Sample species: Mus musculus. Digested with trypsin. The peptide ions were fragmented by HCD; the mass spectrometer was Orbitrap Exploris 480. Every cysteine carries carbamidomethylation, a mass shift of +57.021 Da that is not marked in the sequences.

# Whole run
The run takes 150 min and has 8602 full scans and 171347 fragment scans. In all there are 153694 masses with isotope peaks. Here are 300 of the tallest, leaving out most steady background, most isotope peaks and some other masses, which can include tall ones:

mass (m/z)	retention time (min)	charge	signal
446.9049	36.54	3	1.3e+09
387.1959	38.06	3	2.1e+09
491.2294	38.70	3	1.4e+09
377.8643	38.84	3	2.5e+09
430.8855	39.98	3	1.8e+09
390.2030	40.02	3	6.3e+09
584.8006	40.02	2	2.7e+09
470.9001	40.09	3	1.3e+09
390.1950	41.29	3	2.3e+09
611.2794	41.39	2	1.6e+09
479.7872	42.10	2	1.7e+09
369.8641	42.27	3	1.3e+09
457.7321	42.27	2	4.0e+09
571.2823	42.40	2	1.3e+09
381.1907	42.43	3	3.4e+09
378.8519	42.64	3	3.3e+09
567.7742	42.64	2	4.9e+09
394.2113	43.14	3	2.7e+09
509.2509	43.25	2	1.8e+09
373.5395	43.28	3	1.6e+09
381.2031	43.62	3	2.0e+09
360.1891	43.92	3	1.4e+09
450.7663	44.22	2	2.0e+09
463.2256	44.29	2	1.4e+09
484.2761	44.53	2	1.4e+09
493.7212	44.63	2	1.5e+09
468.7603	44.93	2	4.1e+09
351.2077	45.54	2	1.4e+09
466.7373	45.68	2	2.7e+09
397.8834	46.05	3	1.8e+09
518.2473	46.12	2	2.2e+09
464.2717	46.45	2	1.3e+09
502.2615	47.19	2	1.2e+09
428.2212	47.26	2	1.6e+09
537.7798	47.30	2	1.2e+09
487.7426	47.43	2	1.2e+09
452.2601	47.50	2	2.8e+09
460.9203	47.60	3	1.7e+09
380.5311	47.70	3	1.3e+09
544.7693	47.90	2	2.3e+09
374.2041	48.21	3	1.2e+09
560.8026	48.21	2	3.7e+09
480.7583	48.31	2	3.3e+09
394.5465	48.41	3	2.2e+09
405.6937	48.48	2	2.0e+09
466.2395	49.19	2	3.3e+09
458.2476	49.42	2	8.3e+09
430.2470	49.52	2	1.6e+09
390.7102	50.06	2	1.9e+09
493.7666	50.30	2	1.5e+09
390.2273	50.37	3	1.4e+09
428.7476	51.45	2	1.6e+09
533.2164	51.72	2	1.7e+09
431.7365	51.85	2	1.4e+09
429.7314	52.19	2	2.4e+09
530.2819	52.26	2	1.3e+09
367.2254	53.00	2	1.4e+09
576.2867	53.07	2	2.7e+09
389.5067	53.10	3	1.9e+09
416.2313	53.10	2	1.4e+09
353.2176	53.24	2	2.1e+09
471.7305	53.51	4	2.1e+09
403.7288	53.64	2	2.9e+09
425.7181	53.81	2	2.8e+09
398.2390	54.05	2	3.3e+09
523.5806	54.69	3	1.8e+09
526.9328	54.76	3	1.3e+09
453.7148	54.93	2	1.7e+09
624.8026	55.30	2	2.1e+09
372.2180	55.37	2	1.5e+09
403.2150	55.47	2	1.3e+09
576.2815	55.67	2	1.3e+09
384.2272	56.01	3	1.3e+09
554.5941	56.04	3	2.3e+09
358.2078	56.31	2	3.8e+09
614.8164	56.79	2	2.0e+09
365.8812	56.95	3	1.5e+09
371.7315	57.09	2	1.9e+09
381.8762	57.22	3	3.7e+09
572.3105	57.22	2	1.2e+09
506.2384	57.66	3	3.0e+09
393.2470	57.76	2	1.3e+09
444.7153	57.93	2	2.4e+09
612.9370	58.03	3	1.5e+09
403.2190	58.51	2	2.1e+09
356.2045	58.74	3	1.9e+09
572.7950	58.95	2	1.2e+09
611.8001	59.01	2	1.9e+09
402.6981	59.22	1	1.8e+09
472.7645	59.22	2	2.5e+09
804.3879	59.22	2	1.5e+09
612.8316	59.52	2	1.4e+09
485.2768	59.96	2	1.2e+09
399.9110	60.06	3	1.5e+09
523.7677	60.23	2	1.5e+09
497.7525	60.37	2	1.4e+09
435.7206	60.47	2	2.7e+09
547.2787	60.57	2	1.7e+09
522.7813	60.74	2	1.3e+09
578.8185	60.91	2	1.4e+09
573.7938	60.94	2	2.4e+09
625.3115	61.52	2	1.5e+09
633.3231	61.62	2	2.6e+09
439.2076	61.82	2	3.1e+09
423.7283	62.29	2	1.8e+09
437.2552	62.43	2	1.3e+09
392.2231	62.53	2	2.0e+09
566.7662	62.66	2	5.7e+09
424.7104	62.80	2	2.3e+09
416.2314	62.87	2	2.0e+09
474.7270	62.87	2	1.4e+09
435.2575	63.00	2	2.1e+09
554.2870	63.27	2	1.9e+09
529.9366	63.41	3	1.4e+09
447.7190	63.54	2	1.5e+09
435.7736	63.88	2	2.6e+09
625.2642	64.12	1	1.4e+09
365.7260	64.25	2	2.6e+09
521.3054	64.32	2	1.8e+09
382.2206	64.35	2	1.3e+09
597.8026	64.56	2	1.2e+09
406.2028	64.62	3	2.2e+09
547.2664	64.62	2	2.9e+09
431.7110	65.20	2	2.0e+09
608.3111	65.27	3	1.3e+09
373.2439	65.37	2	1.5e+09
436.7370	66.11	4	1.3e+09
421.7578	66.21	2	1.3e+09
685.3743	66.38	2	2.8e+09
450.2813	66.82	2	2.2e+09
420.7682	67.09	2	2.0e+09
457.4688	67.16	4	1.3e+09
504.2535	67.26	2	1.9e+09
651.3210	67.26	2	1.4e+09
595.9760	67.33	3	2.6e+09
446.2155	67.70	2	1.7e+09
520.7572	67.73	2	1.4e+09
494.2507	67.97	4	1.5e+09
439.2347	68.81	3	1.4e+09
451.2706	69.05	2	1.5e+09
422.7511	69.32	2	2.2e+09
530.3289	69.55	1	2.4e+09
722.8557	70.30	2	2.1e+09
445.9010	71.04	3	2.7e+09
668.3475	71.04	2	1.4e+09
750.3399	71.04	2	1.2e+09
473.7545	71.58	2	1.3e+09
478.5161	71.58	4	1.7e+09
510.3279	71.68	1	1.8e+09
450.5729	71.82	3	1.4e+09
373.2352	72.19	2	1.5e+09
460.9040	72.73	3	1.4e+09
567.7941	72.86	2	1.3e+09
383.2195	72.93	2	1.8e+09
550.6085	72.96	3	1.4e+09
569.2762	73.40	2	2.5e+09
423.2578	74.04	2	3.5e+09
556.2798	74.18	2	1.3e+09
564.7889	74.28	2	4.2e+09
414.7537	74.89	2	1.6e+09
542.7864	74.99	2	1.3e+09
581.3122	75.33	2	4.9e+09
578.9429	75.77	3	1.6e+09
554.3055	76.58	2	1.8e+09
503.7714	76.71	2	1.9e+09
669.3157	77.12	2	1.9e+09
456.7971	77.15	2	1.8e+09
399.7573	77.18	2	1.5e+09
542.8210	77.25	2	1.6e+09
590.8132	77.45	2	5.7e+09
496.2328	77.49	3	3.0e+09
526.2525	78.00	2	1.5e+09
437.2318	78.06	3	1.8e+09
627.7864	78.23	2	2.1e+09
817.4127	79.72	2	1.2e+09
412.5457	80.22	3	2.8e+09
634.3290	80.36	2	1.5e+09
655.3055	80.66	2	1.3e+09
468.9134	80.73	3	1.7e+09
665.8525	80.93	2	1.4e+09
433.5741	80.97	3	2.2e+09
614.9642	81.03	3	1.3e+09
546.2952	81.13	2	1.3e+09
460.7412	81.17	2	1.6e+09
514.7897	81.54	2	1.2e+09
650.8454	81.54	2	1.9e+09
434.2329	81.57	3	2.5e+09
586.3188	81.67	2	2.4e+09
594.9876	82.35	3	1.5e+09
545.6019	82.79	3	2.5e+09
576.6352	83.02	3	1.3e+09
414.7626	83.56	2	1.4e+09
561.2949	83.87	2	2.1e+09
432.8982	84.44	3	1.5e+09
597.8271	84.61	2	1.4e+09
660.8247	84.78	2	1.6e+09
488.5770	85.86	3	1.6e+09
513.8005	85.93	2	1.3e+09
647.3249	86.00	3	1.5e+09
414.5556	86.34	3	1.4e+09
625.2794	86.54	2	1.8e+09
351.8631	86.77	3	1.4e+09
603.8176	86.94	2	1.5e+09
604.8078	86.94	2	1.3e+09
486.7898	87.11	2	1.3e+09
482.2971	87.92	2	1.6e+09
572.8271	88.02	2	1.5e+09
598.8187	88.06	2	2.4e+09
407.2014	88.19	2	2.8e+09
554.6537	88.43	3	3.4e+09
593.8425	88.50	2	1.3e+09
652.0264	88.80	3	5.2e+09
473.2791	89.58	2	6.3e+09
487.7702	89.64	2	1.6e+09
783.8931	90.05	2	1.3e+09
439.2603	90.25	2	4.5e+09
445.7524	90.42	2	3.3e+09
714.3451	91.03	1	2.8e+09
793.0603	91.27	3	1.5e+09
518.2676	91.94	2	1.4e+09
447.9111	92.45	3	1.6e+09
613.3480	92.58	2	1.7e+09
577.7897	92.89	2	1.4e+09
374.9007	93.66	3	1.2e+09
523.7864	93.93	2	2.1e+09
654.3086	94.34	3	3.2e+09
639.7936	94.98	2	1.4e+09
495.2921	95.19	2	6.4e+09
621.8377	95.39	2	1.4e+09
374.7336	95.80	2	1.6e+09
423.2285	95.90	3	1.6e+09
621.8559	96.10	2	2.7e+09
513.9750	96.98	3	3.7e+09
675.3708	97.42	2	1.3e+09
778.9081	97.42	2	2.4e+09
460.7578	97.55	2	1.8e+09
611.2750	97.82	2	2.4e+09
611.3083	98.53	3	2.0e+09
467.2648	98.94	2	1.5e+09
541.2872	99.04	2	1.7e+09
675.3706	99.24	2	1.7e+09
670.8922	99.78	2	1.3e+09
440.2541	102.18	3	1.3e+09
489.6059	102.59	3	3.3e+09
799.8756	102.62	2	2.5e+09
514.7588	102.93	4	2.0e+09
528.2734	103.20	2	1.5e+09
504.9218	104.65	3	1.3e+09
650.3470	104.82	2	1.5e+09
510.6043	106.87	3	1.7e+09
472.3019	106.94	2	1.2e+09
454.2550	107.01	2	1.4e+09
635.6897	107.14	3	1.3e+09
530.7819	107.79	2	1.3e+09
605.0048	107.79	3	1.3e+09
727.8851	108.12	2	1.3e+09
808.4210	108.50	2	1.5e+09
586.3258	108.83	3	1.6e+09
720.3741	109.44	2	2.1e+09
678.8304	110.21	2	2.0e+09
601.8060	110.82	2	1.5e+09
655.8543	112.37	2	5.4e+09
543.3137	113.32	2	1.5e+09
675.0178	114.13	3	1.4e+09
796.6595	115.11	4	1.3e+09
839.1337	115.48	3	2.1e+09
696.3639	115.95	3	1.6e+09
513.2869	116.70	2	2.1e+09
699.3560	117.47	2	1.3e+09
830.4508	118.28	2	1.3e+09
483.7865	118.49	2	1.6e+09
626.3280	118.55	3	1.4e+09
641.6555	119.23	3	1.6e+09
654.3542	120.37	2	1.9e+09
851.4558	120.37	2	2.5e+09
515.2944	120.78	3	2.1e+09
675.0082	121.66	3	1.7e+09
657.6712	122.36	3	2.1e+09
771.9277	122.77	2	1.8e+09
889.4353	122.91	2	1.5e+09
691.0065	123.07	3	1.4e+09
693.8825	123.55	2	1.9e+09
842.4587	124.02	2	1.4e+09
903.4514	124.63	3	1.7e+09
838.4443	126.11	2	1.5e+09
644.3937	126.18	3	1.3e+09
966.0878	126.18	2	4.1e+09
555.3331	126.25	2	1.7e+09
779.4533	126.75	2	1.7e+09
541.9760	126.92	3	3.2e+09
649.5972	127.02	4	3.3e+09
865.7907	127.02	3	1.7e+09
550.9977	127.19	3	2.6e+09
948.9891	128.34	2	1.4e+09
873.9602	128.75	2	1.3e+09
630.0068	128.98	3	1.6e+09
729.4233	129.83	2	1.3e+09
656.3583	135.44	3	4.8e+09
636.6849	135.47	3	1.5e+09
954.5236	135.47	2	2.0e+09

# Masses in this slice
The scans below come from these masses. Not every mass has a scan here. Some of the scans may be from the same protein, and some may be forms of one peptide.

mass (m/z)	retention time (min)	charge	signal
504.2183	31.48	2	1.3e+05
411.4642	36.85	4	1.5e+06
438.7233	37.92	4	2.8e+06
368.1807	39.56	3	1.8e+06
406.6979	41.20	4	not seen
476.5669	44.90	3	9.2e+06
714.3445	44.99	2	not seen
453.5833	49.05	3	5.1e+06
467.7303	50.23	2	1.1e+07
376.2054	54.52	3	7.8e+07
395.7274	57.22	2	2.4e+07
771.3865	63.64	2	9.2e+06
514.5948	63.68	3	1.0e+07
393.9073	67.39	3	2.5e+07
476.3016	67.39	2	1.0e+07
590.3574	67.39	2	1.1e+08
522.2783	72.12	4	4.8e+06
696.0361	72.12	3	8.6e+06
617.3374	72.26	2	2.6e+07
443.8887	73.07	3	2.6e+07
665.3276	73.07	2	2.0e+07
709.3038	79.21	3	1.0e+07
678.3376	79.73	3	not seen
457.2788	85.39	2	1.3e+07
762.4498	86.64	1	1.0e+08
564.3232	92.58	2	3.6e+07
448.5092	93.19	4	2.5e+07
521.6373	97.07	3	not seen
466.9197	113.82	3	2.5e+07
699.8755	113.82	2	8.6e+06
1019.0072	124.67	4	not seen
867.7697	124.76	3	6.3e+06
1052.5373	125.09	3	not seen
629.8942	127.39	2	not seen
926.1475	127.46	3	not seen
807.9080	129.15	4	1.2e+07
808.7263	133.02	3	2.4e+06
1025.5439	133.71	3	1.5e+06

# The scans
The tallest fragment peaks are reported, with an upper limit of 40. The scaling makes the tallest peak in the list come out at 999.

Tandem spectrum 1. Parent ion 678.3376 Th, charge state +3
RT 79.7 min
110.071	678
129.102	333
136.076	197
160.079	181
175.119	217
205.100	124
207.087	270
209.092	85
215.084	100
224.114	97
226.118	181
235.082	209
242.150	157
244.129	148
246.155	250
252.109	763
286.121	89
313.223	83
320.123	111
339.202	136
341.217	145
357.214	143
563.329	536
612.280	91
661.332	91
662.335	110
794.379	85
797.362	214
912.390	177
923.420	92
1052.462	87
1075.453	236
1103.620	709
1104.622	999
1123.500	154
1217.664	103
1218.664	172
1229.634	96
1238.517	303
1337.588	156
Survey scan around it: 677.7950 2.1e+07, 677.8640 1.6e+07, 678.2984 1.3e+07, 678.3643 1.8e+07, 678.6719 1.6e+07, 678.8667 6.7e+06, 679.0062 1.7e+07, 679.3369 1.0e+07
Marked peaks: none made
Peptide call: no peptide assigned

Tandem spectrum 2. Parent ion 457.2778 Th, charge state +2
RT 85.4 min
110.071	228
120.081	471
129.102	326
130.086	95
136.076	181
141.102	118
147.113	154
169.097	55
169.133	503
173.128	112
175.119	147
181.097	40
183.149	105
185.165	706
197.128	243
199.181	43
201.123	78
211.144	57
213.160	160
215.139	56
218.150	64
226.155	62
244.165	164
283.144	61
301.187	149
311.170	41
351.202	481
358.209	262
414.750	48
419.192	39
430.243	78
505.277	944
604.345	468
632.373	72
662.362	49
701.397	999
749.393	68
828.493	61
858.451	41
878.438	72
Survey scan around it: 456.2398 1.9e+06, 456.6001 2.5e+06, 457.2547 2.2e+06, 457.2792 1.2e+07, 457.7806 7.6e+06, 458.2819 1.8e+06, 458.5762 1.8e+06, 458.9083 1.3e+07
Marked peaks:
  120.081 Imm-F
  129.102 y1-H2O+
  130.086 y1-NH3+
  147.113 y1+
  169.133 internal-PV-CO
  183.149 internal-LP-CO
  185.165 a2+
  197.128 internal-PV
  211.144 internal-LP
  213.160 b2+
  226.155 y2-H2O+
  244.165 y2+
  301.187 y3+
  351.202 y7++
  358.209 y4+
  505.277 y5+
  604.345 y6+
  701.397 y7+
Peptide call: VLPVFGGPK 0.99
Protein: SR-related and CTD-associated factor 8 (Scaf8, Q6DID3)

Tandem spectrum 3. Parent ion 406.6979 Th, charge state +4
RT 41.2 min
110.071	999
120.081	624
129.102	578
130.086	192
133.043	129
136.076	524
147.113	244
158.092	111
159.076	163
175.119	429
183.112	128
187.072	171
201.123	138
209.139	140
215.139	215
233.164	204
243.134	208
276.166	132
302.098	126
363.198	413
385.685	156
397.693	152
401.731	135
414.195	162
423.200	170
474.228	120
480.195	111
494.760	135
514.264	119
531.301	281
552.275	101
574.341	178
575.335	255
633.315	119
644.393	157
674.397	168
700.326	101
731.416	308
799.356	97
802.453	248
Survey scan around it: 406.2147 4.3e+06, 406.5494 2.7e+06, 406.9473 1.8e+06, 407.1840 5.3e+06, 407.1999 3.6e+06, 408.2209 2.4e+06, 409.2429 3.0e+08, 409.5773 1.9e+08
Marked peaks:
  110.071 Imm-H
  158.092 y1-NH3+
  175.119 y1+
  215.139 a2+
  243.134 b2+
  276.166 y2+
  363.198 y3+
  385.685 b7-H2O++
  414.195 b8-H2O++
  423.200 b8++
  474.228 y4-H2O+
Peptide call: ELHSSPHGLSSESTR 0.90
Protein: Potassium channel tetramerisation domain containing 17 (Kctd17, E0CYQ0)

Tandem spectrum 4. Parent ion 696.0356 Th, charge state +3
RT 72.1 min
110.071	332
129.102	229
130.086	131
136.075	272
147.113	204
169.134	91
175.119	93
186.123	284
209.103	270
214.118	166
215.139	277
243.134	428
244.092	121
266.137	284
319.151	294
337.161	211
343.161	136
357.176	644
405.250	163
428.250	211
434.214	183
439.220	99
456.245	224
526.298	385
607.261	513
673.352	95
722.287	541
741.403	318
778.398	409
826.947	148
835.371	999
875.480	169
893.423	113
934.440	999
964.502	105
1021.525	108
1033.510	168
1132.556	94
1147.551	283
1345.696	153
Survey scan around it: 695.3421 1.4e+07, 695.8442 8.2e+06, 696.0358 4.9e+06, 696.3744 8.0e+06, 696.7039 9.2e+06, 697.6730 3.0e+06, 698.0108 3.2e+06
Marked peaks:
  110.071 Imm-H
  129.102 y1-H2O+
  130.086 y1-NH3+
  136.075 Imm-Y
  147.113 y1+
  209.103 b2+
  266.137 b5++
  319.151 b3-H2O+
  337.161 b3+
  405.250 internal-PPPL
  434.214 b4+
  439.220 y3+
  673.352 y11++
  741.403 b7+
  778.398 y6+
  826.947 y14++
  875.480 y15++
  893.423 y7+
  1021.525 y8+
  1132.556 y9-NH3+
  1345.696 y11+
Peptide call: HAQPPPLPVQKDPELYEK 0.99
Protein: SR-related and CTD-associated factor 8 (Scaf8, Q6DID3)
Apparently also in the isolation window: IENVVLDANCSR, 2+, precursor 695.34. Ions: y1+ 175.119, b2+ 243.134, b3+ 357.176, b4+ 456.245, y5+ 607.261, y6+ 722.287, y7+ 835.371, y8+ 934.440, y9+ 1033.510, y10+ 1147.551

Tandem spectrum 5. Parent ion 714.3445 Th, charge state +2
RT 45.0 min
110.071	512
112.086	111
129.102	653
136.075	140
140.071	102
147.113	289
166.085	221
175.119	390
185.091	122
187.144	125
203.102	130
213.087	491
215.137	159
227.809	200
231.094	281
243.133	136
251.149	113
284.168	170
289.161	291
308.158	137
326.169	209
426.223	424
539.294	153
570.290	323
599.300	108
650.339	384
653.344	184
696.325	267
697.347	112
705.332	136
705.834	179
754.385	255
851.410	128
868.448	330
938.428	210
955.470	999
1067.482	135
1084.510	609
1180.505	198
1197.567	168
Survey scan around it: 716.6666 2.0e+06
Marked peaks:
  110.071 Imm-H
  112.086 Imm-R-NH3
  175.119 y1+
  187.144 internal-TL-CO
  203.102 a2+
  213.087 b2-H2O+
  215.137 internal-TL
  231.094 b2+
  243.133 internal-LE
  251.149 internal-LH
  289.161 y2+
  326.169 b3-H2O+
  426.223 y3+
  539.294 y4+
  599.300 y10++
  653.344 y5+
  705.332 parent-H2O++
  705.834 parent-NH3++
  754.385 y6+
  851.410 y7-NH3+
  868.448 y7+
  938.428 y8-NH3+
  955.470 y8+
  1067.482 y9-NH3+
  1084.510 y9+
Peptide call: ETLESNTNLHNR 0.99
Protein: E3 ubiquitin-protein ligase Praja-2 (Pja2, Q80U04)

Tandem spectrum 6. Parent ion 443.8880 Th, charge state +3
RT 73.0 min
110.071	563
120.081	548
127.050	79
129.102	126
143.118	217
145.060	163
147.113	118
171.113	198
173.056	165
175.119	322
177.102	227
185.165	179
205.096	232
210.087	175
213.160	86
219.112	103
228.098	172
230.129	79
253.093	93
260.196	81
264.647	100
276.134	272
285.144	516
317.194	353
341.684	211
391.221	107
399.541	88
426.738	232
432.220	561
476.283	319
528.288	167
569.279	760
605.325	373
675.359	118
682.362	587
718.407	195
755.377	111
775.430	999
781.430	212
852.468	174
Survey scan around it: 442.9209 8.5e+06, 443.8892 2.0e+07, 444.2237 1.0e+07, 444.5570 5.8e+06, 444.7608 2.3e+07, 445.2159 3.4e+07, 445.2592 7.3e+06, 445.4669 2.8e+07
Marked peaks:
  110.071 Imm-H
  120.081 Imm-F
  143.118 internal-AV-CO
  145.060 a2+
  171.113 internal-AV
  173.056 b2+
  175.119 y1+
  177.102 internal-GF-CO
  185.165 internal-VI-CO
  205.096 internal-GF
  213.160 internal-VI
  219.112 internal-FA
  253.093 internal-HD
  276.134 y5-H2O++
  285.144 y5++
  317.194 y3+
  341.684 y6++
  391.221 y7++
  426.738 y8++
  432.220 y4+
  569.279 y5+
  682.362 y6+
  781.430 y7+
  852.468 y8+
Peptide call: DGTGFAVIHDAAR 0.99
Protein: Cyclin-dependent kinase 4 inhibitor C (Cdkn2c, Q60772)

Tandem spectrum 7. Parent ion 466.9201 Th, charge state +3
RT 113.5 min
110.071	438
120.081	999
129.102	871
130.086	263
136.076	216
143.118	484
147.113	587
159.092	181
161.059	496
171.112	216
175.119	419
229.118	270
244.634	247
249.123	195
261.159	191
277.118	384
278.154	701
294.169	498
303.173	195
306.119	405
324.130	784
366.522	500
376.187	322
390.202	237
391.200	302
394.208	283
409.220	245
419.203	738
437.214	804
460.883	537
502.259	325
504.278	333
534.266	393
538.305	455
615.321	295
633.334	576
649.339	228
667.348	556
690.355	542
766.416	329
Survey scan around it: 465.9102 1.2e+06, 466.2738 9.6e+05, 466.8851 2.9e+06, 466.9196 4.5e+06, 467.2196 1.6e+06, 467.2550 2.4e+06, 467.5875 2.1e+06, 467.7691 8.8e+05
Marked peaks:
  110.071 Imm-H
  120.081 Imm-F
  129.102 y1-H2O+
  130.086 y1-NH3+
  147.113 y1+
  229.118 internal-VE
  249.123 internal-EF-CO
  261.159 internal-FL
  277.118 internal-EF
  278.154 y2+
  306.119 b3-H2O+
  324.130 b3+
  376.187 internal-VEF
  390.202 internal-EFL
  409.220 a4+
  419.203 b4-H2O+
  437.214 b4+
  534.266 b5+
  538.305 y4+
  615.321 b6-H2O+
  633.334 b6+
  649.339 y5-H2O+
  667.348 y5+
  766.416 y6+
Peptide call: EGHLPVVEFLMK 0.99
Protein: Cyclin-dependent kinase 4 inhibitor C (Cdkn2c, Q60772)

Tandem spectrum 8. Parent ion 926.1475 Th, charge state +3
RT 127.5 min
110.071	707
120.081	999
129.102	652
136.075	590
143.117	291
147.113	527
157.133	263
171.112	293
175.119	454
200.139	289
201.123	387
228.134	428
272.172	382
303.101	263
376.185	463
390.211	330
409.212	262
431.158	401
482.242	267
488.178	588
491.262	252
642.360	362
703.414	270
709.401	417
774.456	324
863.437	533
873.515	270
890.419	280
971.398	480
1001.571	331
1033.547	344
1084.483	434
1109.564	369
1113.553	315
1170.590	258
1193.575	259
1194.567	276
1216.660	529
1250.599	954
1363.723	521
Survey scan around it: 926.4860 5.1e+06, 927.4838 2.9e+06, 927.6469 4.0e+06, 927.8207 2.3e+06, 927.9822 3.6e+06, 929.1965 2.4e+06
Marked peaks:
  110.071 Imm-H
  120.081 Imm-F
  129.102 y1-H2O+
  147.113 y1+
  642.360 y6+
  1001.571 y18++
Peptide call: GPPQHEEICLGLFTLVLTEPAQAQK 0.60
Protein: Integrator complex subunit 3 (Ints3, Q7TPD0), if the peptide is right
Apparently also in the isolation window: LFDIFSQQVATVIQSR, 2+, precursor 926.50. Ions: y1+ 175.119, b3+ 376.185, y3+ 390.211, y6+ 703.414, y8+ 873.515, y11+ 1216.660

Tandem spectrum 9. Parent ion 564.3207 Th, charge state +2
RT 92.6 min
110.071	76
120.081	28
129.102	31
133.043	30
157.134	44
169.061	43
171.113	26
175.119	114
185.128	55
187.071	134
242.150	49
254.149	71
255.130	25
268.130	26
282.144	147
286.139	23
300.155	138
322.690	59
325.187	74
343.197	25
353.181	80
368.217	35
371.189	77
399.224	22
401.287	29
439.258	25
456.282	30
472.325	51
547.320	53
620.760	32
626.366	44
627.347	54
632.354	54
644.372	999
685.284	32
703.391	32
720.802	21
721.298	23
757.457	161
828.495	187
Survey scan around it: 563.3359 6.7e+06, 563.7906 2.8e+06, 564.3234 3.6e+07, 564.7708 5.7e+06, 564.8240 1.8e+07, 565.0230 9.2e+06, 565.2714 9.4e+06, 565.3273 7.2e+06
Marked peaks:
  157.134 internal-LA-CO
  169.061 b2-H2O+
  175.119 y1+
  185.128 internal-LA
  187.071 b2+
  242.150 internal-GLA
  268.130 internal-PST-H2O
  282.144 b3-H2O+
  286.139 internal-PST
  300.155 b3+
  322.690 y6++
  343.197 a4+
  353.181 b4-H2O+
  371.189 b4+
  399.224 internal-LPST
  547.320 y5+
  626.366 y6-H2O+
  627.347 y6-NH3+
  644.372 y6+
  757.457 y7+
  828.495 y8+
Peptide call: EGLALPSTLAR 0.90
Protein: Replication factor C subunit 3 (Rfc3, Q8R323)
Apparently also in the isolation window: IGTHNGTFHCDEALACALLR, 4+, precursor 564.77. Ions: b2+ 171.113, y3+ 401.287, y4+ 472.325, y5+ 632.354, y6+ 703.391

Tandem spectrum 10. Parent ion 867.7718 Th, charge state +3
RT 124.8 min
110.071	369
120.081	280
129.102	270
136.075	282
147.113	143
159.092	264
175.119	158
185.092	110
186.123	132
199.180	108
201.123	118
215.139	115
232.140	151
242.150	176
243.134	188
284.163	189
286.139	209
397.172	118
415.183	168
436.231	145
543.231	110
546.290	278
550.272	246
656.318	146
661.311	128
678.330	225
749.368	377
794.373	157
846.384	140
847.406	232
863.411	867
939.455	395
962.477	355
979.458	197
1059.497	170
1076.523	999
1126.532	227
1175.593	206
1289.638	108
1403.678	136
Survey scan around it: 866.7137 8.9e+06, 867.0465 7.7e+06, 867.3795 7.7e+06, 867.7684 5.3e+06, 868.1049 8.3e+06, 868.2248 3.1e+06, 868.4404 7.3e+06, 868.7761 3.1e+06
Marked peaks:
  120.081 Imm-F
  175.119 y1+
  201.123 internal-SL
  215.139 internal-LT
  232.140 y2+
  242.150 internal-QL
  243.134 internal-LE
  286.139 b3+
  397.172 b4-H2O+
  415.183 b4+
  436.231 y4+
  550.272 y5+
  656.318 b6+
  661.311 y6-NH3+
  678.330 y6+
  749.368 y7+
  846.384 y8-NH3+
  863.411 y8+
  962.477 y9+
  1059.497 y10-NH3+
  1076.523 y10+
  1175.593 y11+
  1289.638 y12+
  1403.678 y13+
Peptide call: GDLEQLTSLLQNNVNVNAQNGFGR 0.99
Protein: Cyclin-dependent kinase 4 inhibitor C (Cdkn2c, Q60772)

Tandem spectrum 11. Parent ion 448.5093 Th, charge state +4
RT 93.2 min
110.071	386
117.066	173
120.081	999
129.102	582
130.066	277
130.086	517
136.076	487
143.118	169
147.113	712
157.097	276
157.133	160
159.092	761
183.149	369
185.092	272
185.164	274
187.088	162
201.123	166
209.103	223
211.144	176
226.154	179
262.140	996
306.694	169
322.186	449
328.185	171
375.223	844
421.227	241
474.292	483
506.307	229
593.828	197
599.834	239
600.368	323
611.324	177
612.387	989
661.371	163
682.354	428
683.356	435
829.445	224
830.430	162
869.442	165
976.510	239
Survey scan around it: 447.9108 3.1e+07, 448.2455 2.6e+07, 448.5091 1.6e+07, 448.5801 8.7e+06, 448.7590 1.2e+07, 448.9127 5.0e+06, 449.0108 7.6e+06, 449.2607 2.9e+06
Marked peaks:
  110.071 Imm-H
  120.081 Imm-F
  129.102 y1-H2O+
  130.086 y1-NH3+
  147.113 y1+
  185.164 a2+
  262.140 y2+
  322.186 internal-LAH
  375.223 y3+
  593.828 y10++
  600.368 y5+
  829.445 y7+
  976.510 y8+
Peptide call: VLAHLAPLFDNPKLDK 0.90
Protein: Integrator complex subunit 3 (Ints3, Q7TPD0)

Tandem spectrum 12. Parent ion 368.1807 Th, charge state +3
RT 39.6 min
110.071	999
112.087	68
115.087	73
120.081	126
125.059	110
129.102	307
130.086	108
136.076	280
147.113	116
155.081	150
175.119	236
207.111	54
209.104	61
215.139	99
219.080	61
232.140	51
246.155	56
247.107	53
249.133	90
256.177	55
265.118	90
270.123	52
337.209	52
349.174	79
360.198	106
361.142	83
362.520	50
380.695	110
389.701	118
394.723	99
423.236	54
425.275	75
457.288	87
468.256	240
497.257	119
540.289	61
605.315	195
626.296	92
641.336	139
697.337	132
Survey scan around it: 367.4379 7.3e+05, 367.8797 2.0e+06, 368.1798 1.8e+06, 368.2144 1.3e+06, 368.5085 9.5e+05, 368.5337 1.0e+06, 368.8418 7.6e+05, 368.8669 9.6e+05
Marked peaks:
  110.071 Imm-H
  112.087 Imm-R-NH3
  136.076 Imm-Y
  175.119 y1+
  215.139 a2+
  232.140 y2+
  249.133 y4++
  349.174 y6++
  360.198 y3+
  497.257 y4+
  626.296 y5+
  697.337 y6+
Peptide call: LEYAEHQGR 0.99
Protein: Basic helix-loop-helix ARNT-like protein 1 (Bmal1, Q9WTL8)

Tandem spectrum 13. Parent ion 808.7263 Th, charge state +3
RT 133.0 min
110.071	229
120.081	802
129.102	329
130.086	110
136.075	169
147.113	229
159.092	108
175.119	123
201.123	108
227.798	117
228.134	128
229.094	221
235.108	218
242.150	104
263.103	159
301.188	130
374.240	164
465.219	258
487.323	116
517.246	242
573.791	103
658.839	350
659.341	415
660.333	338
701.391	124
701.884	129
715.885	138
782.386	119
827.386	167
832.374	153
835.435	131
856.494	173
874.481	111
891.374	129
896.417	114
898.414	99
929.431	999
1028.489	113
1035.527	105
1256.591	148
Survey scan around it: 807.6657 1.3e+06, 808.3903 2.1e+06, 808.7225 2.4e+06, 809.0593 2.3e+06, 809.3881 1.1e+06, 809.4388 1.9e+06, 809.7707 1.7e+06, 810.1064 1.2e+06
Marked peaks:
  120.081 Imm-F
  175.119 y1+
  201.123 internal-SL
  228.134 internal-IN
  235.108 a2+
  263.103 b2+
  465.219 y9++
  660.333 y6+
  782.386 b7+
  832.374 y8+
  929.431 y9+
  1028.489 y10+
  1035.527 b10-H2O+
  1256.591 y12+
Peptide call: DFFTSLAASINPMVPGDTSEAPR via the M+1 peak 0.90
Protein: Autophagy-related protein 2 homolog A (Atg2a, Q6P4T0)

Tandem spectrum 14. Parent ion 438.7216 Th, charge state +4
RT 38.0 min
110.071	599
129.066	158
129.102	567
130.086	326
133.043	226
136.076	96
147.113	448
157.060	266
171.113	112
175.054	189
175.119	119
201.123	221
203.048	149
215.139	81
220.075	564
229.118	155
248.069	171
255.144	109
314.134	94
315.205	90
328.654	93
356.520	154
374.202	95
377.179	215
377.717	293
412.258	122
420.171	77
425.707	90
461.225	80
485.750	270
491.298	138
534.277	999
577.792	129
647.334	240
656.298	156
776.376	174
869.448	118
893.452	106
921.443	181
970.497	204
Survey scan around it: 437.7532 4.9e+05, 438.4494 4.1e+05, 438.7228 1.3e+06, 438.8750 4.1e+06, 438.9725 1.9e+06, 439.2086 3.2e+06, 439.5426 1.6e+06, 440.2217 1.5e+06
Marked peaks:
  110.071 Imm-H
  129.102 y1-H2O+
  130.086 y1-NH3+
  147.113 y1+
  215.139 a2+
  491.298 y4+
  776.376 y7-H2O+
Peptide call: ELHSSPHGLSSESTRK 0.60
Protein: Potassium channel tetramerisation domain containing 17 (Kctd17, E0CYQ0), if the peptide is right
Apparently also in the isolation window: CSPTDDRAPPAK, 3+, precursor 438.87. Ions: b2+ 248.069, y3+ 315.205, y4+ 412.258, y8+ 869.448, y9+ 970.497

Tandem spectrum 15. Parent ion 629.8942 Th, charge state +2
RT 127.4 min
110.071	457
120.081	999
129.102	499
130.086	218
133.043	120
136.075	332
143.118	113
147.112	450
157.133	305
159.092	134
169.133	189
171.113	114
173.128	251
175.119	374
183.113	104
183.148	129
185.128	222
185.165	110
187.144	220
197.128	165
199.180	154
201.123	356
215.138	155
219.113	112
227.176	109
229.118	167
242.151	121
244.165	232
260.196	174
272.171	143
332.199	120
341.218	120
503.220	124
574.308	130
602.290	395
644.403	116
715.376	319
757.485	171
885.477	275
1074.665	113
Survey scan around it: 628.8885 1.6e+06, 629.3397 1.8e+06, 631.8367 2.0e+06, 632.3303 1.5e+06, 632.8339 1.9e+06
Marked peaks:
  120.081 Imm-F
  129.102 y1-H2O+
  130.086 y1-NH3+
  147.112 y1+
  157.133 a2+
  185.128 b2+
  244.165 y2+
  332.199 b3+
  644.403 y6+
  757.485 y7+
  1074.665 y10+
Peptide call: AIFAVLTSVLPK 0.99
Protein: General transcription factor IIIC, polypeptide 3 (Gtf3c3, Q3TMP1)

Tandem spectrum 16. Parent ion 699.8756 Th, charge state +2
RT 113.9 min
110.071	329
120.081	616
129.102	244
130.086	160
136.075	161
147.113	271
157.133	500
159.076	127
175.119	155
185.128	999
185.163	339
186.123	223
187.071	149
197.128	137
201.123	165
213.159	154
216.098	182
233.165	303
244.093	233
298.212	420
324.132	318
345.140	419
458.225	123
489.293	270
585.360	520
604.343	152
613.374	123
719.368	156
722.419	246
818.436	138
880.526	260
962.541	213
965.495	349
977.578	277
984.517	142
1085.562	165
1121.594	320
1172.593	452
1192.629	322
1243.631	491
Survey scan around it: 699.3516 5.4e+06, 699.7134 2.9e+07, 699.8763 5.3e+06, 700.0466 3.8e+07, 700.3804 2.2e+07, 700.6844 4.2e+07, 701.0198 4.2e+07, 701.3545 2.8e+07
Marked peaks:
  110.071 Imm-H
  120.081 Imm-F
  129.102 y1-H2O+
  130.086 y1-NH3+
  147.113 y1+
  159.076 a2+
  187.071 b2+
  324.132 b3+
  962.541 y8+
  1121.594 b10+
Peptide call: EGHLPVVEFLMK 0.90
Protein: Cyclin-dependent kinase 4 inhibitor C (Cdkn2c, Q60772)

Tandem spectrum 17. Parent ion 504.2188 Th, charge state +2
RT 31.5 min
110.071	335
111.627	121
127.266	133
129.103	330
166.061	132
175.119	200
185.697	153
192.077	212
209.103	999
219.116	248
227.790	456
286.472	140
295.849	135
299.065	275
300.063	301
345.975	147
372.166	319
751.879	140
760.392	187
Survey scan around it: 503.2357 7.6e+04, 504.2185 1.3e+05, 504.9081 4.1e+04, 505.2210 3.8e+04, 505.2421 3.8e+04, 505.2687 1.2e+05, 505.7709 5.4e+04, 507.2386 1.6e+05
Marked peaks: none made
Peptide call: not identified

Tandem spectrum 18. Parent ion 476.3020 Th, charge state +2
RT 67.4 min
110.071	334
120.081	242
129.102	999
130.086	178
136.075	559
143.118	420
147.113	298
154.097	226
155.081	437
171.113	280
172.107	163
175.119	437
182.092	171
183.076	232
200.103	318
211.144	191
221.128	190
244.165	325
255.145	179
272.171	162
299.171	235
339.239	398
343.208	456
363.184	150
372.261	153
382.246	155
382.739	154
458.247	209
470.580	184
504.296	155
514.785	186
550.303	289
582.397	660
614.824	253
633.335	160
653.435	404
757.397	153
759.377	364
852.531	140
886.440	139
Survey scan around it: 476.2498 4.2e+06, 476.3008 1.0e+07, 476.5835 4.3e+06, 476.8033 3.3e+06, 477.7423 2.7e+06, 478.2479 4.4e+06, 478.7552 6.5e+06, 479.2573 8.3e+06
Marked peaks:
  129.102 y1-H2O+
  130.086 y1-NH3+
  143.118 a2+
  147.113 y1+
  171.113 b2+
  244.165 y2+
  299.171 b3+
  339.239 internal-PLK
  372.261 y3+
  382.739 y7-NH3++
  582.397 y5+
  653.435 y6+
  852.531 y8+
Peptide call: VAQAPLKPK 0.99
Protein: Metastasis-associated protein MTA2 (Mta2, Q9R190)

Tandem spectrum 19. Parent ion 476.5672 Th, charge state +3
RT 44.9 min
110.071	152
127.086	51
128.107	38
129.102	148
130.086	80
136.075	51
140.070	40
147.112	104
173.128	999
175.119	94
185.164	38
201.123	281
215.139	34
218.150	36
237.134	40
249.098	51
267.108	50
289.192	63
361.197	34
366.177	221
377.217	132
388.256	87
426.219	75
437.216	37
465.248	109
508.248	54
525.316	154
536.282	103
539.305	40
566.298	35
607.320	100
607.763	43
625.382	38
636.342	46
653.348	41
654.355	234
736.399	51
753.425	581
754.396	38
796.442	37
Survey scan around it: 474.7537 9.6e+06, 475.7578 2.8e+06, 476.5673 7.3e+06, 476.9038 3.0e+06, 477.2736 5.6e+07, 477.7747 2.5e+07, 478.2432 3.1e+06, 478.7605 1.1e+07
The same neutral mass as scan 5, at another charge and at about the same time. The peaks in common include scan 5's y1+, y3+, y4+, y5+ and y6+.
Marked peaks:
  110.071 Imm-H
  175.119 y1+
  426.219 y3+
  539.305 y4+
  653.348 y5+
  754.396 y6+
Peptide call: ETLESNTNLHNR 0.90
Protein: E3 ubiquitin-protein ligase Praja-2 (Pja2, Q80U04)
Apparently also in the isolation window: SIVEHVAAK, 2+, precursor 477.28. Ions: y1+ 147.112, b2+ 201.123, y2+ 218.150, y4+ 388.256, y5+ 525.316, y6+ 654.355, b7+ 736.399, y7+ 753.425

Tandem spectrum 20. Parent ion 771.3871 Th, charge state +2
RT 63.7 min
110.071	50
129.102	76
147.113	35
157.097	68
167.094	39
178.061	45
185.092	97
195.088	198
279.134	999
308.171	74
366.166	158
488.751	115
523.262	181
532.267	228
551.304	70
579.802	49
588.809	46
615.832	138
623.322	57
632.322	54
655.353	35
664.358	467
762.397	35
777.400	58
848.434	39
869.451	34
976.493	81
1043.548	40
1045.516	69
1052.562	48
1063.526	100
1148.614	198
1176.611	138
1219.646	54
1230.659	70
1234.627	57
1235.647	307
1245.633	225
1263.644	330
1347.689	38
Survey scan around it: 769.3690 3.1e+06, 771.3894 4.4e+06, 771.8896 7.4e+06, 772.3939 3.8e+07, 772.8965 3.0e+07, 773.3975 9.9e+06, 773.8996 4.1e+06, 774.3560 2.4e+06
Marked peaks:
  110.071 Imm-H
  157.097 internal-SP-CO
  167.094 a2+
  185.092 internal-SP
  195.088 b2+
  279.134 y2+
  308.171 b3+
  366.166 y3+
  488.751 b9++
  523.262 b10-H2O++
  532.267 b10++
  551.304 b5+
  579.802 b11-H2O++
  588.809 b11++
  623.322 b12-H2O++
  632.322 b12++
  777.400 b7+
  848.434 b8+
  976.493 b9+
  1045.516 b10-H2O+
  1063.526 b10+
  1148.614 a11+
  1176.611 b11+
  1235.647 a12+
  1245.633 b12-H2O+
  1263.644 b12+
  1347.689 y12+
Peptide call: GHLSRPEAQSLSPY 0.99
Protein: Metastasis-associated protein MTA2 (Mta2, Q9R190)

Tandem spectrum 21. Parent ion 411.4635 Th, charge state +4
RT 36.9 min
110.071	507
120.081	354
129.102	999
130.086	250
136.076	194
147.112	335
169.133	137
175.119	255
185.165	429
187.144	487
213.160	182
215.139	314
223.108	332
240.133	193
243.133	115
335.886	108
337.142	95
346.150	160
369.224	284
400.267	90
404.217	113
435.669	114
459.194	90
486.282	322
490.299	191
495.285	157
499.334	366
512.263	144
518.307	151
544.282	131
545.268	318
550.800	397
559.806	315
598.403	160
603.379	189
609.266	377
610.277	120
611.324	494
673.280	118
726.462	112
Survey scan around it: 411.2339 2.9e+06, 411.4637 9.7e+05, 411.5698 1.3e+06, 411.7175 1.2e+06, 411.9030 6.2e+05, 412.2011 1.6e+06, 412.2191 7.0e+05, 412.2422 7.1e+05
Marked peaks:
  110.071 Imm-H
  129.102 y1-H2O+
  130.086 y1-NH3+
  147.112 y1+
  337.142 b7-H2O++
  346.150 b7++
  400.267 y3+
  459.194 b9++
  499.334 y4+
  598.403 y5+
  673.280 b7-H2O+
  726.462 y6+
Peptide call: ANHHGSSPEQVVRPK 0.90
Protein: E3 ubiquitin-protein ligase Praja-2 (Pja2, Q80U04)

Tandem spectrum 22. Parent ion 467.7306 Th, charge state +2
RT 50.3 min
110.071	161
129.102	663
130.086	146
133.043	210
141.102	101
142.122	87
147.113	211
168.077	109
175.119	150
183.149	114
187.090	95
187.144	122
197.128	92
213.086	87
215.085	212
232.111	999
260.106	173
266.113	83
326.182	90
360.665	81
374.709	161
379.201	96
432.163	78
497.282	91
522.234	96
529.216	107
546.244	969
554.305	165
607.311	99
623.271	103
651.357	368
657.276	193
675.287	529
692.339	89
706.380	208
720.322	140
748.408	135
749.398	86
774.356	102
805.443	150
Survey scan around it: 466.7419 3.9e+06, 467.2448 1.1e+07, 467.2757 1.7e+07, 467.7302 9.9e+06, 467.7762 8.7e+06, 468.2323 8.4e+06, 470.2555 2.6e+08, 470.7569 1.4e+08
Marked peaks:
  129.102 y1-H2O+
  130.086 y1-NH3+
  147.113 y1+
  187.144 a2+
  197.128 b2-H2O+
  360.665 y6++
  623.271 y5+
  720.322 y6+
Peptide call: LTPDMETK 0.90
Protein: Integrator complex subunit 3 (Ints3, Q7TPD0)

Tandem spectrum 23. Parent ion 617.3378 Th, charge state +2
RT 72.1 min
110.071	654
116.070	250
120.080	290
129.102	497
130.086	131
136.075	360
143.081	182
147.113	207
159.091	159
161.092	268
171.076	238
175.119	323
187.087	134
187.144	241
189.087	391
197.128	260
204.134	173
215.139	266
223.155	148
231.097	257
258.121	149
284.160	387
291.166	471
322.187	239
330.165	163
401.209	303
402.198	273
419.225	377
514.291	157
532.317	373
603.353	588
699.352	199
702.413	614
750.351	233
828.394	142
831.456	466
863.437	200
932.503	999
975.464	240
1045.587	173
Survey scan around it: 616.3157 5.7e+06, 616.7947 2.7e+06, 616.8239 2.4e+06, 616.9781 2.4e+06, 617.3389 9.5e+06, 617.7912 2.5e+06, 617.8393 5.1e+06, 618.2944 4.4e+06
Marked peaks:
  129.102 y1-H2O+
  130.086 y1-NH3+
  147.113 y1+
  161.092 a2+
  171.076 b2-H2O+
  187.144 internal-TI-CO
  189.087 b2+
  197.128 internal-TI-H2O
  204.134 y2+
  215.139 internal-TI
  231.097 internal-TE
  284.160 b3-H2O+
  291.166 y3+
  330.165 internal-TEV
  401.209 y4-H2O+
  402.198 y4-NH3+
  419.225 y4+
  702.413 y7+
  831.456 y8+
  932.503 y9+
  1045.587 y10+
Peptide call: STITEVALQSGK 0.99
Protein: Heme A synthase COX15 (Cox15, Q8BJ03)

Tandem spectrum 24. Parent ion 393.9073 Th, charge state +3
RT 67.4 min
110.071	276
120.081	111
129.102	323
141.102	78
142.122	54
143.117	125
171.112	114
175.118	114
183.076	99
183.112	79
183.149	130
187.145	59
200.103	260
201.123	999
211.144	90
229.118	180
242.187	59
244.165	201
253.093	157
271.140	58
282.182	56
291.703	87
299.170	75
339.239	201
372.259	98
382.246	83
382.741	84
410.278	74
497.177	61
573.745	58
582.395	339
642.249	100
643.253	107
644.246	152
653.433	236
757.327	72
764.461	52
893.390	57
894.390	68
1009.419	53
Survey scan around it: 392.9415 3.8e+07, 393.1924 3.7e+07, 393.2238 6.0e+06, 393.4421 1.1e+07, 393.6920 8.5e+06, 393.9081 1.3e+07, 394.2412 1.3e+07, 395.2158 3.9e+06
Against scan 18, the neutral mass is about 228.11 Da heavier. The two peak together, so the shorter may have broken off the longer in the ion source. Recurring here: scan 18's y2+, y3+, y5+ and y6+.
Marked peaks:
  129.102 y1-H2O+
  143.117 internal-VA-CO
  171.112 internal-VA
  183.149 internal-PL-CO
  200.103 internal-AQ
  201.123 a2+
  211.144 internal-PL
  229.118 b2+
  242.187 internal-LK
  244.165 y2+
  271.140 internal-AQA
  282.182 internal-APL
  291.703 y5++
  299.170 internal-VAQ
  339.239 internal-PLK
  372.259 y3+
  410.278 internal-APLK
  582.395 y5+
  653.433 y6+
  764.461 y7-NH3+
Peptide call: DLVAQAPLKPK 0.99
Protein: Metastasis-associated protein MTA2 (Mta2, Q9R190)

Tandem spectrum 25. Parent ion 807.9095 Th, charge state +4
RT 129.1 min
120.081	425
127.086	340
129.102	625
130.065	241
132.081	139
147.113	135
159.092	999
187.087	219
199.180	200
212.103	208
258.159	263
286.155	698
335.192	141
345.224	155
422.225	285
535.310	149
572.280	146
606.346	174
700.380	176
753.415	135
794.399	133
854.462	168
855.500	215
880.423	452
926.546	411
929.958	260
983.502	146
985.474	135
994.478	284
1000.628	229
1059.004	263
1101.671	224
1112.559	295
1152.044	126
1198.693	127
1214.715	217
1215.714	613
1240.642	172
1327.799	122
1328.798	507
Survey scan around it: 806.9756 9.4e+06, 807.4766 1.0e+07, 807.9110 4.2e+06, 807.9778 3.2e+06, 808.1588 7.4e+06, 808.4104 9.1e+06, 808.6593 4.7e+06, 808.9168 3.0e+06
Marked peaks:
  120.081 Imm-F
  129.102 y1-H2O+
  147.113 y1+
  199.180 a2+
  212.103 internal-PN
  335.192 y3+
  422.225 y4+
  535.310 y5+
  572.280 internal-PNFAAA
  606.346 y6+
  753.415 y7+
  794.399 y14++
  854.462 y8+
  880.423 y16++
  926.546 b9+
  929.958 y17++
  983.502 y9+
  985.474 y18-H2O++
  994.478 y18++
  1059.004 y19++
  1152.044 y20++
  1240.642 y11+
Peptide call: ILKPNFAAAWEEVGDAFEKEETFALSSTK 0.99
Protein: Coatomer subunit gamma-2 (Copg2, Q9QXK3)

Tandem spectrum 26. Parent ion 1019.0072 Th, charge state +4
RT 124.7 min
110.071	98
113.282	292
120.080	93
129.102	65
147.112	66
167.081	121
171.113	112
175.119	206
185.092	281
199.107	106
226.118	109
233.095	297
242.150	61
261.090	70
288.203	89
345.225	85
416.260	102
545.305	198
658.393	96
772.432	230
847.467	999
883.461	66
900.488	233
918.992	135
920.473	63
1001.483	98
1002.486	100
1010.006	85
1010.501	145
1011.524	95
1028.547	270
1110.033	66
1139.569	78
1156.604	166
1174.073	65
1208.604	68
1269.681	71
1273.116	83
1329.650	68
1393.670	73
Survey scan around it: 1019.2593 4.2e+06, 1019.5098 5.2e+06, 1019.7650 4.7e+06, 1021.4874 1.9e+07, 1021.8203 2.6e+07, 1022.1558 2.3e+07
Marked peaks:
  110.071 Imm-H
  120.080 Imm-F
  171.113 internal-PT-CO
  175.119 y1+
  199.107 internal-PT
  226.118 internal-PQ
  233.095 a2+
  242.150 internal-QL
  261.090 b2+
  288.203 y2+
  416.260 y3+
  545.305 y4+
  658.393 y5+
  772.432 y6+
  883.461 y7-NH3+
  900.488 y7+
  1011.524 y8-NH3+
  1028.547 y8+
  1139.569 y9-NH3+
  1156.604 y9+
  1269.681 y10+
  1329.650 b24-H2O++
  1393.670 b25-H2O++
Peptide call: EMPTPQLSHVSESVNNSIFHQIAEQLQQQNLEQLR 0.90
Protein: SR-related and CTD-associated factor 8 (Scaf8, Q6DID3)

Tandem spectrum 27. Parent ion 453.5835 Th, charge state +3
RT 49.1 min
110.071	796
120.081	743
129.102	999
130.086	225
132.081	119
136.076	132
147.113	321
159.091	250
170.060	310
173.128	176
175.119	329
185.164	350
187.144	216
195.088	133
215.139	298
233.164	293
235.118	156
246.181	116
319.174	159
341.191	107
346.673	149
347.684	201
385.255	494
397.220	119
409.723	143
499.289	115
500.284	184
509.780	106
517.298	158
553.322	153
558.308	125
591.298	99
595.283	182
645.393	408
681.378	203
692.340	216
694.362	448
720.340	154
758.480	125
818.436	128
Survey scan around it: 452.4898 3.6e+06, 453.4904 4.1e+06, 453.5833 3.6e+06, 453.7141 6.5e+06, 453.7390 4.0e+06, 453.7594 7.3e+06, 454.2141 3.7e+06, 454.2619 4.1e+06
Marked peaks:
  110.071 Imm-H
  175.119 y1+
  215.139 a2+
  341.191 y5++
  409.723 y6++
  509.780 y8++
  553.322 y4+
  558.308 y9++
  681.378 y5+
  818.436 y6+
Peptide call: LEPSLHQHQLR via the M+1 peak 0.99
Protein: Activating signal cointegrator 1 (Trip4, Q9QXN3)

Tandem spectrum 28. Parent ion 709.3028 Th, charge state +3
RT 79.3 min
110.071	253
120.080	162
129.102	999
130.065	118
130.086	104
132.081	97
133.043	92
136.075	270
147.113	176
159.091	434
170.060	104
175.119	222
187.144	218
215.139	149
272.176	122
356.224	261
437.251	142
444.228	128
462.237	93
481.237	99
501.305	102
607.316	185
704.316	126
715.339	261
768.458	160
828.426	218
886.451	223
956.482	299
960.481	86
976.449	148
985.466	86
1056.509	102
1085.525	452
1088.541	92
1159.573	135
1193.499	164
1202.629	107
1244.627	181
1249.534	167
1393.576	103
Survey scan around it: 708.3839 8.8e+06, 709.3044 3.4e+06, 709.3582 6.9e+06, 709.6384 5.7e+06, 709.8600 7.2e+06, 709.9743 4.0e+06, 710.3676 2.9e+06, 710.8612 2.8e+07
Marked peaks:
  110.071 Imm-H
  120.080 Imm-F
  129.102 y1-H2O+
  130.086 y1-NH3+
  133.043 Imm-C(cam)
  147.113 y1+
  159.091 Imm-W
  976.449 y9+
  1193.499 y11+
  1393.576 y13+
Peptide call: WADNFVAEGCGGSQEHSFK 0.60
Protein: Solute carrier family 35 member F6 (Slc35f6, Q8VE96), if the peptide is right

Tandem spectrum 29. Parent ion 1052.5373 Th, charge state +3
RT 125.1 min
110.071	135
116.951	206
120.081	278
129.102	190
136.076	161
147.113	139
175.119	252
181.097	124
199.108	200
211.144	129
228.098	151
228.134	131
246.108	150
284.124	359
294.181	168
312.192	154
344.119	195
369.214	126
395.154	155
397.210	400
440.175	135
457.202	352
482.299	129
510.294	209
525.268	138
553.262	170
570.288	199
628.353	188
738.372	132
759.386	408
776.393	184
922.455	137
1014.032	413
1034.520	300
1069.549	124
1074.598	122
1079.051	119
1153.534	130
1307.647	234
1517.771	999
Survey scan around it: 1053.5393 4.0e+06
Marked peaks:
  120.081 Imm-F
  129.102 y1-H2O+
  147.113 y1+
  181.097 internal-PT-H2O
  199.108 internal-PT
  211.144 internal-LP
  228.098 internal-SSA-H2O
  228.134 b2+
  246.108 internal-SSA
  284.124 internal-PAD
  294.181 y2+
  312.192 internal-LPT
  344.119 internal-NND
  397.210 internal-PADL
  440.175 b4-NH3+
  457.202 b4+
  510.294 internal-PADLL
  525.268 y5+
  553.262 b5-NH3+
  570.288 b5+
  759.386 y16++
  776.393 y8+
  1014.032 y21++
  1069.549 y22-H2O++
  1307.647 b25-NH3++
  1517.771 y16+
Peptide call: INNDLLMWEPADLLPTSSAAARPPGSSGFK 0.90
Protein: Autophagy-related protein 2 homolog A (Atg2a, Q6P4T0)

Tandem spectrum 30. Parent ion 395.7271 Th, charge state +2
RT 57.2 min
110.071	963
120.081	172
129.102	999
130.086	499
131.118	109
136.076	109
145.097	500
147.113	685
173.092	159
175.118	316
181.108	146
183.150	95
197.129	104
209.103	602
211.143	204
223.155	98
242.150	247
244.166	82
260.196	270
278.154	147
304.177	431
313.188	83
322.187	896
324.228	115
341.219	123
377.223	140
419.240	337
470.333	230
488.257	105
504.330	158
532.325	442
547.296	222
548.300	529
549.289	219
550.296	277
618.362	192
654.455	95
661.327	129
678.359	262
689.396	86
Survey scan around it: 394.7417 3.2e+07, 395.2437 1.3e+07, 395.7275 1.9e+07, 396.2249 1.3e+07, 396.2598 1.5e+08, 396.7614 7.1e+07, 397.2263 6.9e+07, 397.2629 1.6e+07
Marked peaks:
  129.102 y1-H2O+
  130.086 y1-NH3+
  145.097 a2+
  147.113 y1+
  173.092 b2+
  278.154 y2+
  313.188 internal-ALQ
  341.219 internal-LQV
  377.223 y3+
  488.257 y4-NH3+
  618.362 y5+
  689.396 y6+
Peptide call: TALQVMK 0.85
Protein: Cyclin-dependent kinase 4 inhibitor C (Cdkn2c, Q60772)
Apparently also in the isolation window: HAIPIIK, 2+, precursor 396.26. Ions: b2+ 209.103, y2+ 260.196, b3+ 322.187, b4+ 419.240, y4+ 470.333, b5+ 532.325, y6+ 654.455

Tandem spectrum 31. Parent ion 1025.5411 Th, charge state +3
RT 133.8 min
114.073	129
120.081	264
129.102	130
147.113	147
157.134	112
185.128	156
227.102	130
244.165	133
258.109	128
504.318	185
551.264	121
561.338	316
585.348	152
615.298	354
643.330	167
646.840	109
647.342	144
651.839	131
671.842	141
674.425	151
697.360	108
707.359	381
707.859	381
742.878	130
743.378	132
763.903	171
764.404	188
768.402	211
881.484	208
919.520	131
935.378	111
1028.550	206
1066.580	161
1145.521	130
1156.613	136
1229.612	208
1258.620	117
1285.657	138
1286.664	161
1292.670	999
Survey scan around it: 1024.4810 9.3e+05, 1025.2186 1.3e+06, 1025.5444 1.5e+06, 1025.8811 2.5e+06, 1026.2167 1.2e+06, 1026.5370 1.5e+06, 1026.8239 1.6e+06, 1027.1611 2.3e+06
Marked peaks:
  120.081 Imm-F
  129.102 y1-H2O+
  147.113 y1+
  157.134 a2+
  185.128 b2+
  227.102 internal-PE
  258.109 internal-QE
  504.318 y4+
  561.338 y5+
  643.330 b11++
  646.840 y11++
  647.342 y11++ iso1
  674.425 y6+
  697.360 internal-PSRQDI
  707.359 b12++
  707.859 b12++ iso1
  763.903 b13++
  764.404 b13++ iso1
  768.402 b7+
  881.484 b8+
  1028.550 b9+
  1066.580 y9+
  1156.613 b10+
  1285.657 b11+
  1286.664 b11+ iso1
  1292.670 y11+
Peptide call: LAPSRQDIFQEQLAAIPEFMNLGPLFK via the M+1 peak 0.90
Protein: Coatomer subunit gamma-2 (Copg2, Q9QXK3)

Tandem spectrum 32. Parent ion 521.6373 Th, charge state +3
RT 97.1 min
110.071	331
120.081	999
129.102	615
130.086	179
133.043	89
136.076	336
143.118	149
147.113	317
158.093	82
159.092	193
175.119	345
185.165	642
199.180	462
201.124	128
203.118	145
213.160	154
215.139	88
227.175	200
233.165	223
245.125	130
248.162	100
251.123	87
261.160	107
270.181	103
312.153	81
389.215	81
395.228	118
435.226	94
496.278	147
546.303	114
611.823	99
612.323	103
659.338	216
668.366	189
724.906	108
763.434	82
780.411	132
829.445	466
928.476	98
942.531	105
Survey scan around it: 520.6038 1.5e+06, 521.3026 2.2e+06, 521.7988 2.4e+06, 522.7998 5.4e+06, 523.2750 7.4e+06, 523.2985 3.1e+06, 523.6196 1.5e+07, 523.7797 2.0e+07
Marked peaks: none made
Peptide call: not identified
Part of the spectrum fits: VLGIYTFTK, 2+, precursor 521.30. Ions: y1+ 147.113, b2+ 213.160, y2+ 248.162, b3+ 270.181, y3+ 395.228, y4+ 496.278, y5+ 659.338, y7+ 829.445, y8+ 942.531

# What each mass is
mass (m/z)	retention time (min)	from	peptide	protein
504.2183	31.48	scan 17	unassigned	-
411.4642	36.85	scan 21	ANHHGSSPEQVVRPK	Pja2
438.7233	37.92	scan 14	ELHSSPHGLSSESTRK (uncertain)	Kctd17, if the peptide is right
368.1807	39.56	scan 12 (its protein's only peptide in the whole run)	LEYAEHQGR	Bmal1 (rests on one peptide)
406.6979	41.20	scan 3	ELHSSPHGLSSESTR	Kctd17
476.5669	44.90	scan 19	ETLESNTNLHNR	Pja2
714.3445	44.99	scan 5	ETLESNTNLHNR	Pja2
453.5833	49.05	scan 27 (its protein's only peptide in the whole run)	LEPSLHQHQLR via the M+1 peak	Trip4 (rests on one peptide)
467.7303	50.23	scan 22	LTPDMETK	Ints3
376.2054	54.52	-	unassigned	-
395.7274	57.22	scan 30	TALQVMK	Cdkn2c
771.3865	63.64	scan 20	GHLSRPEAQSLSPY	Mta2
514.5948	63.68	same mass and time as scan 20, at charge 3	GHLSRPEAQSLSPY	Mta2
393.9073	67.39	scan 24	DLVAQAPLKPK	Mta2
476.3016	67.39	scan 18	VAQAPLKPK	Mta2
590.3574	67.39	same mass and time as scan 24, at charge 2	DLVAQAPLKPK	Mta2
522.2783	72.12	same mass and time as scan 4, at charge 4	HAQPPPLPVQKDPELYEK	Scaf8
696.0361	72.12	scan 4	HAQPPPLPVQKDPELYEK	Scaf8
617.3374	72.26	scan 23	STITEVALQSGK	Cox15
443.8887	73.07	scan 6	DGTGFAVIHDAAR	Cdkn2c
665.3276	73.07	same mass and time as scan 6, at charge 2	DGTGFAVIHDAAR	Cdkn2c
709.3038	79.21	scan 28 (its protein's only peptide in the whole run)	WADNFVAEGCGGSQEHSFK (uncertain)	Slc35f6, if the peptide is right (rests on one peptide)
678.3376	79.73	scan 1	unassigned	-
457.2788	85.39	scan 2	VLPVFGGPK	Scaf8
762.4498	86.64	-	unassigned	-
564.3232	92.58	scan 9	EGLALPSTLAR	Rfc3
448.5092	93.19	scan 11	VLAHLAPLFDNPKLDK	Ints3
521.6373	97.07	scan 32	unassigned	-
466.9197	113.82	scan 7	EGHLPVVEFLMK	Cdkn2c
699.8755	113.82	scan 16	EGHLPVVEFLMK	Cdkn2c
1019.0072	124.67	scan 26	EMPTPQLSHVSESVNNSIFHQIAEQLQQQNLEQLR	Scaf8
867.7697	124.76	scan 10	GDLEQLTSLLQNNVNVNAQNGFGR	Cdkn2c
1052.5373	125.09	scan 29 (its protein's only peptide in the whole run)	INNDLLMWEPADLLPTSSAAARPPGSSGFK	Atg2a (rests on one peptide)
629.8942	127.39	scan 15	AIFAVLTSVLPK	Gtf3c3
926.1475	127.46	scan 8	GPPQHEEICLGLFTLVLTEPAQAQK (uncertain)	Ints3, if the peptide is right
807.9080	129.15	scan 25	ILKPNFAAAWEEVGDAFEKEETFALSSTK	Copg2
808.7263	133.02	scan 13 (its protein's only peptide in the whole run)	DFFTSLAASINPMVPGDTSEAPR via the M+1 peak	Atg2a (rests on one peptide)
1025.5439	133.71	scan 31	LAPSRQDIFQEQLAAIPEFMNLGPLFK via the M+1 peak	Copg2

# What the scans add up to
- Scans 2, 4 and 26: 3 peptides of SR-related and CTD-associated factor 8 (Scaf8, Q6DID3). These scans cover residues 282-316, 1103-1111 and 1219-1236 of its 1268 residues.
- Scans 5, 19 and 21: 2 peptides of E3 ubiquitin-protein ligase Praja-2 (Pja2, Q80U04). These scans cover residues 130-141 and 300-314 of its 707 residues.
- Scans 6, 7, 10, 16 and 30: 4 peptides of Cyclin-dependent kinase 4 inhibitor C (Cdkn2c, Q60772). These scans cover residues 16-46, 67-79 and 113-124 of its 168 residues.
- Scans 11 and 22: 2 peptides of Integrator complex subunit 3 (Ints3, Q7TPD0). These scans cover residues 304-311 and 467-482 of its 1041 residues. Scan 8 may belong here too.
- Scans 13 and 29: 2 peptides of Autophagy-related protein 2 homolog A (Atg2a, Q6P4T0). These scans cover residues 836-865 and 1577-1599 of its 1914 residues.
- Scans 18, 20 and 24: 3 peptides of Metastasis-associated protein MTA2 (Mta2, Q9R190). These scans cover residues 424-437 and 523-533 of its 668 residues.
- Scans 25 and 31: 2 peptides of Coatomer subunit gamma-2 (Copg2, Q9QXK3). These scans cover residues 603-629 and 764-792 of its 871 residues.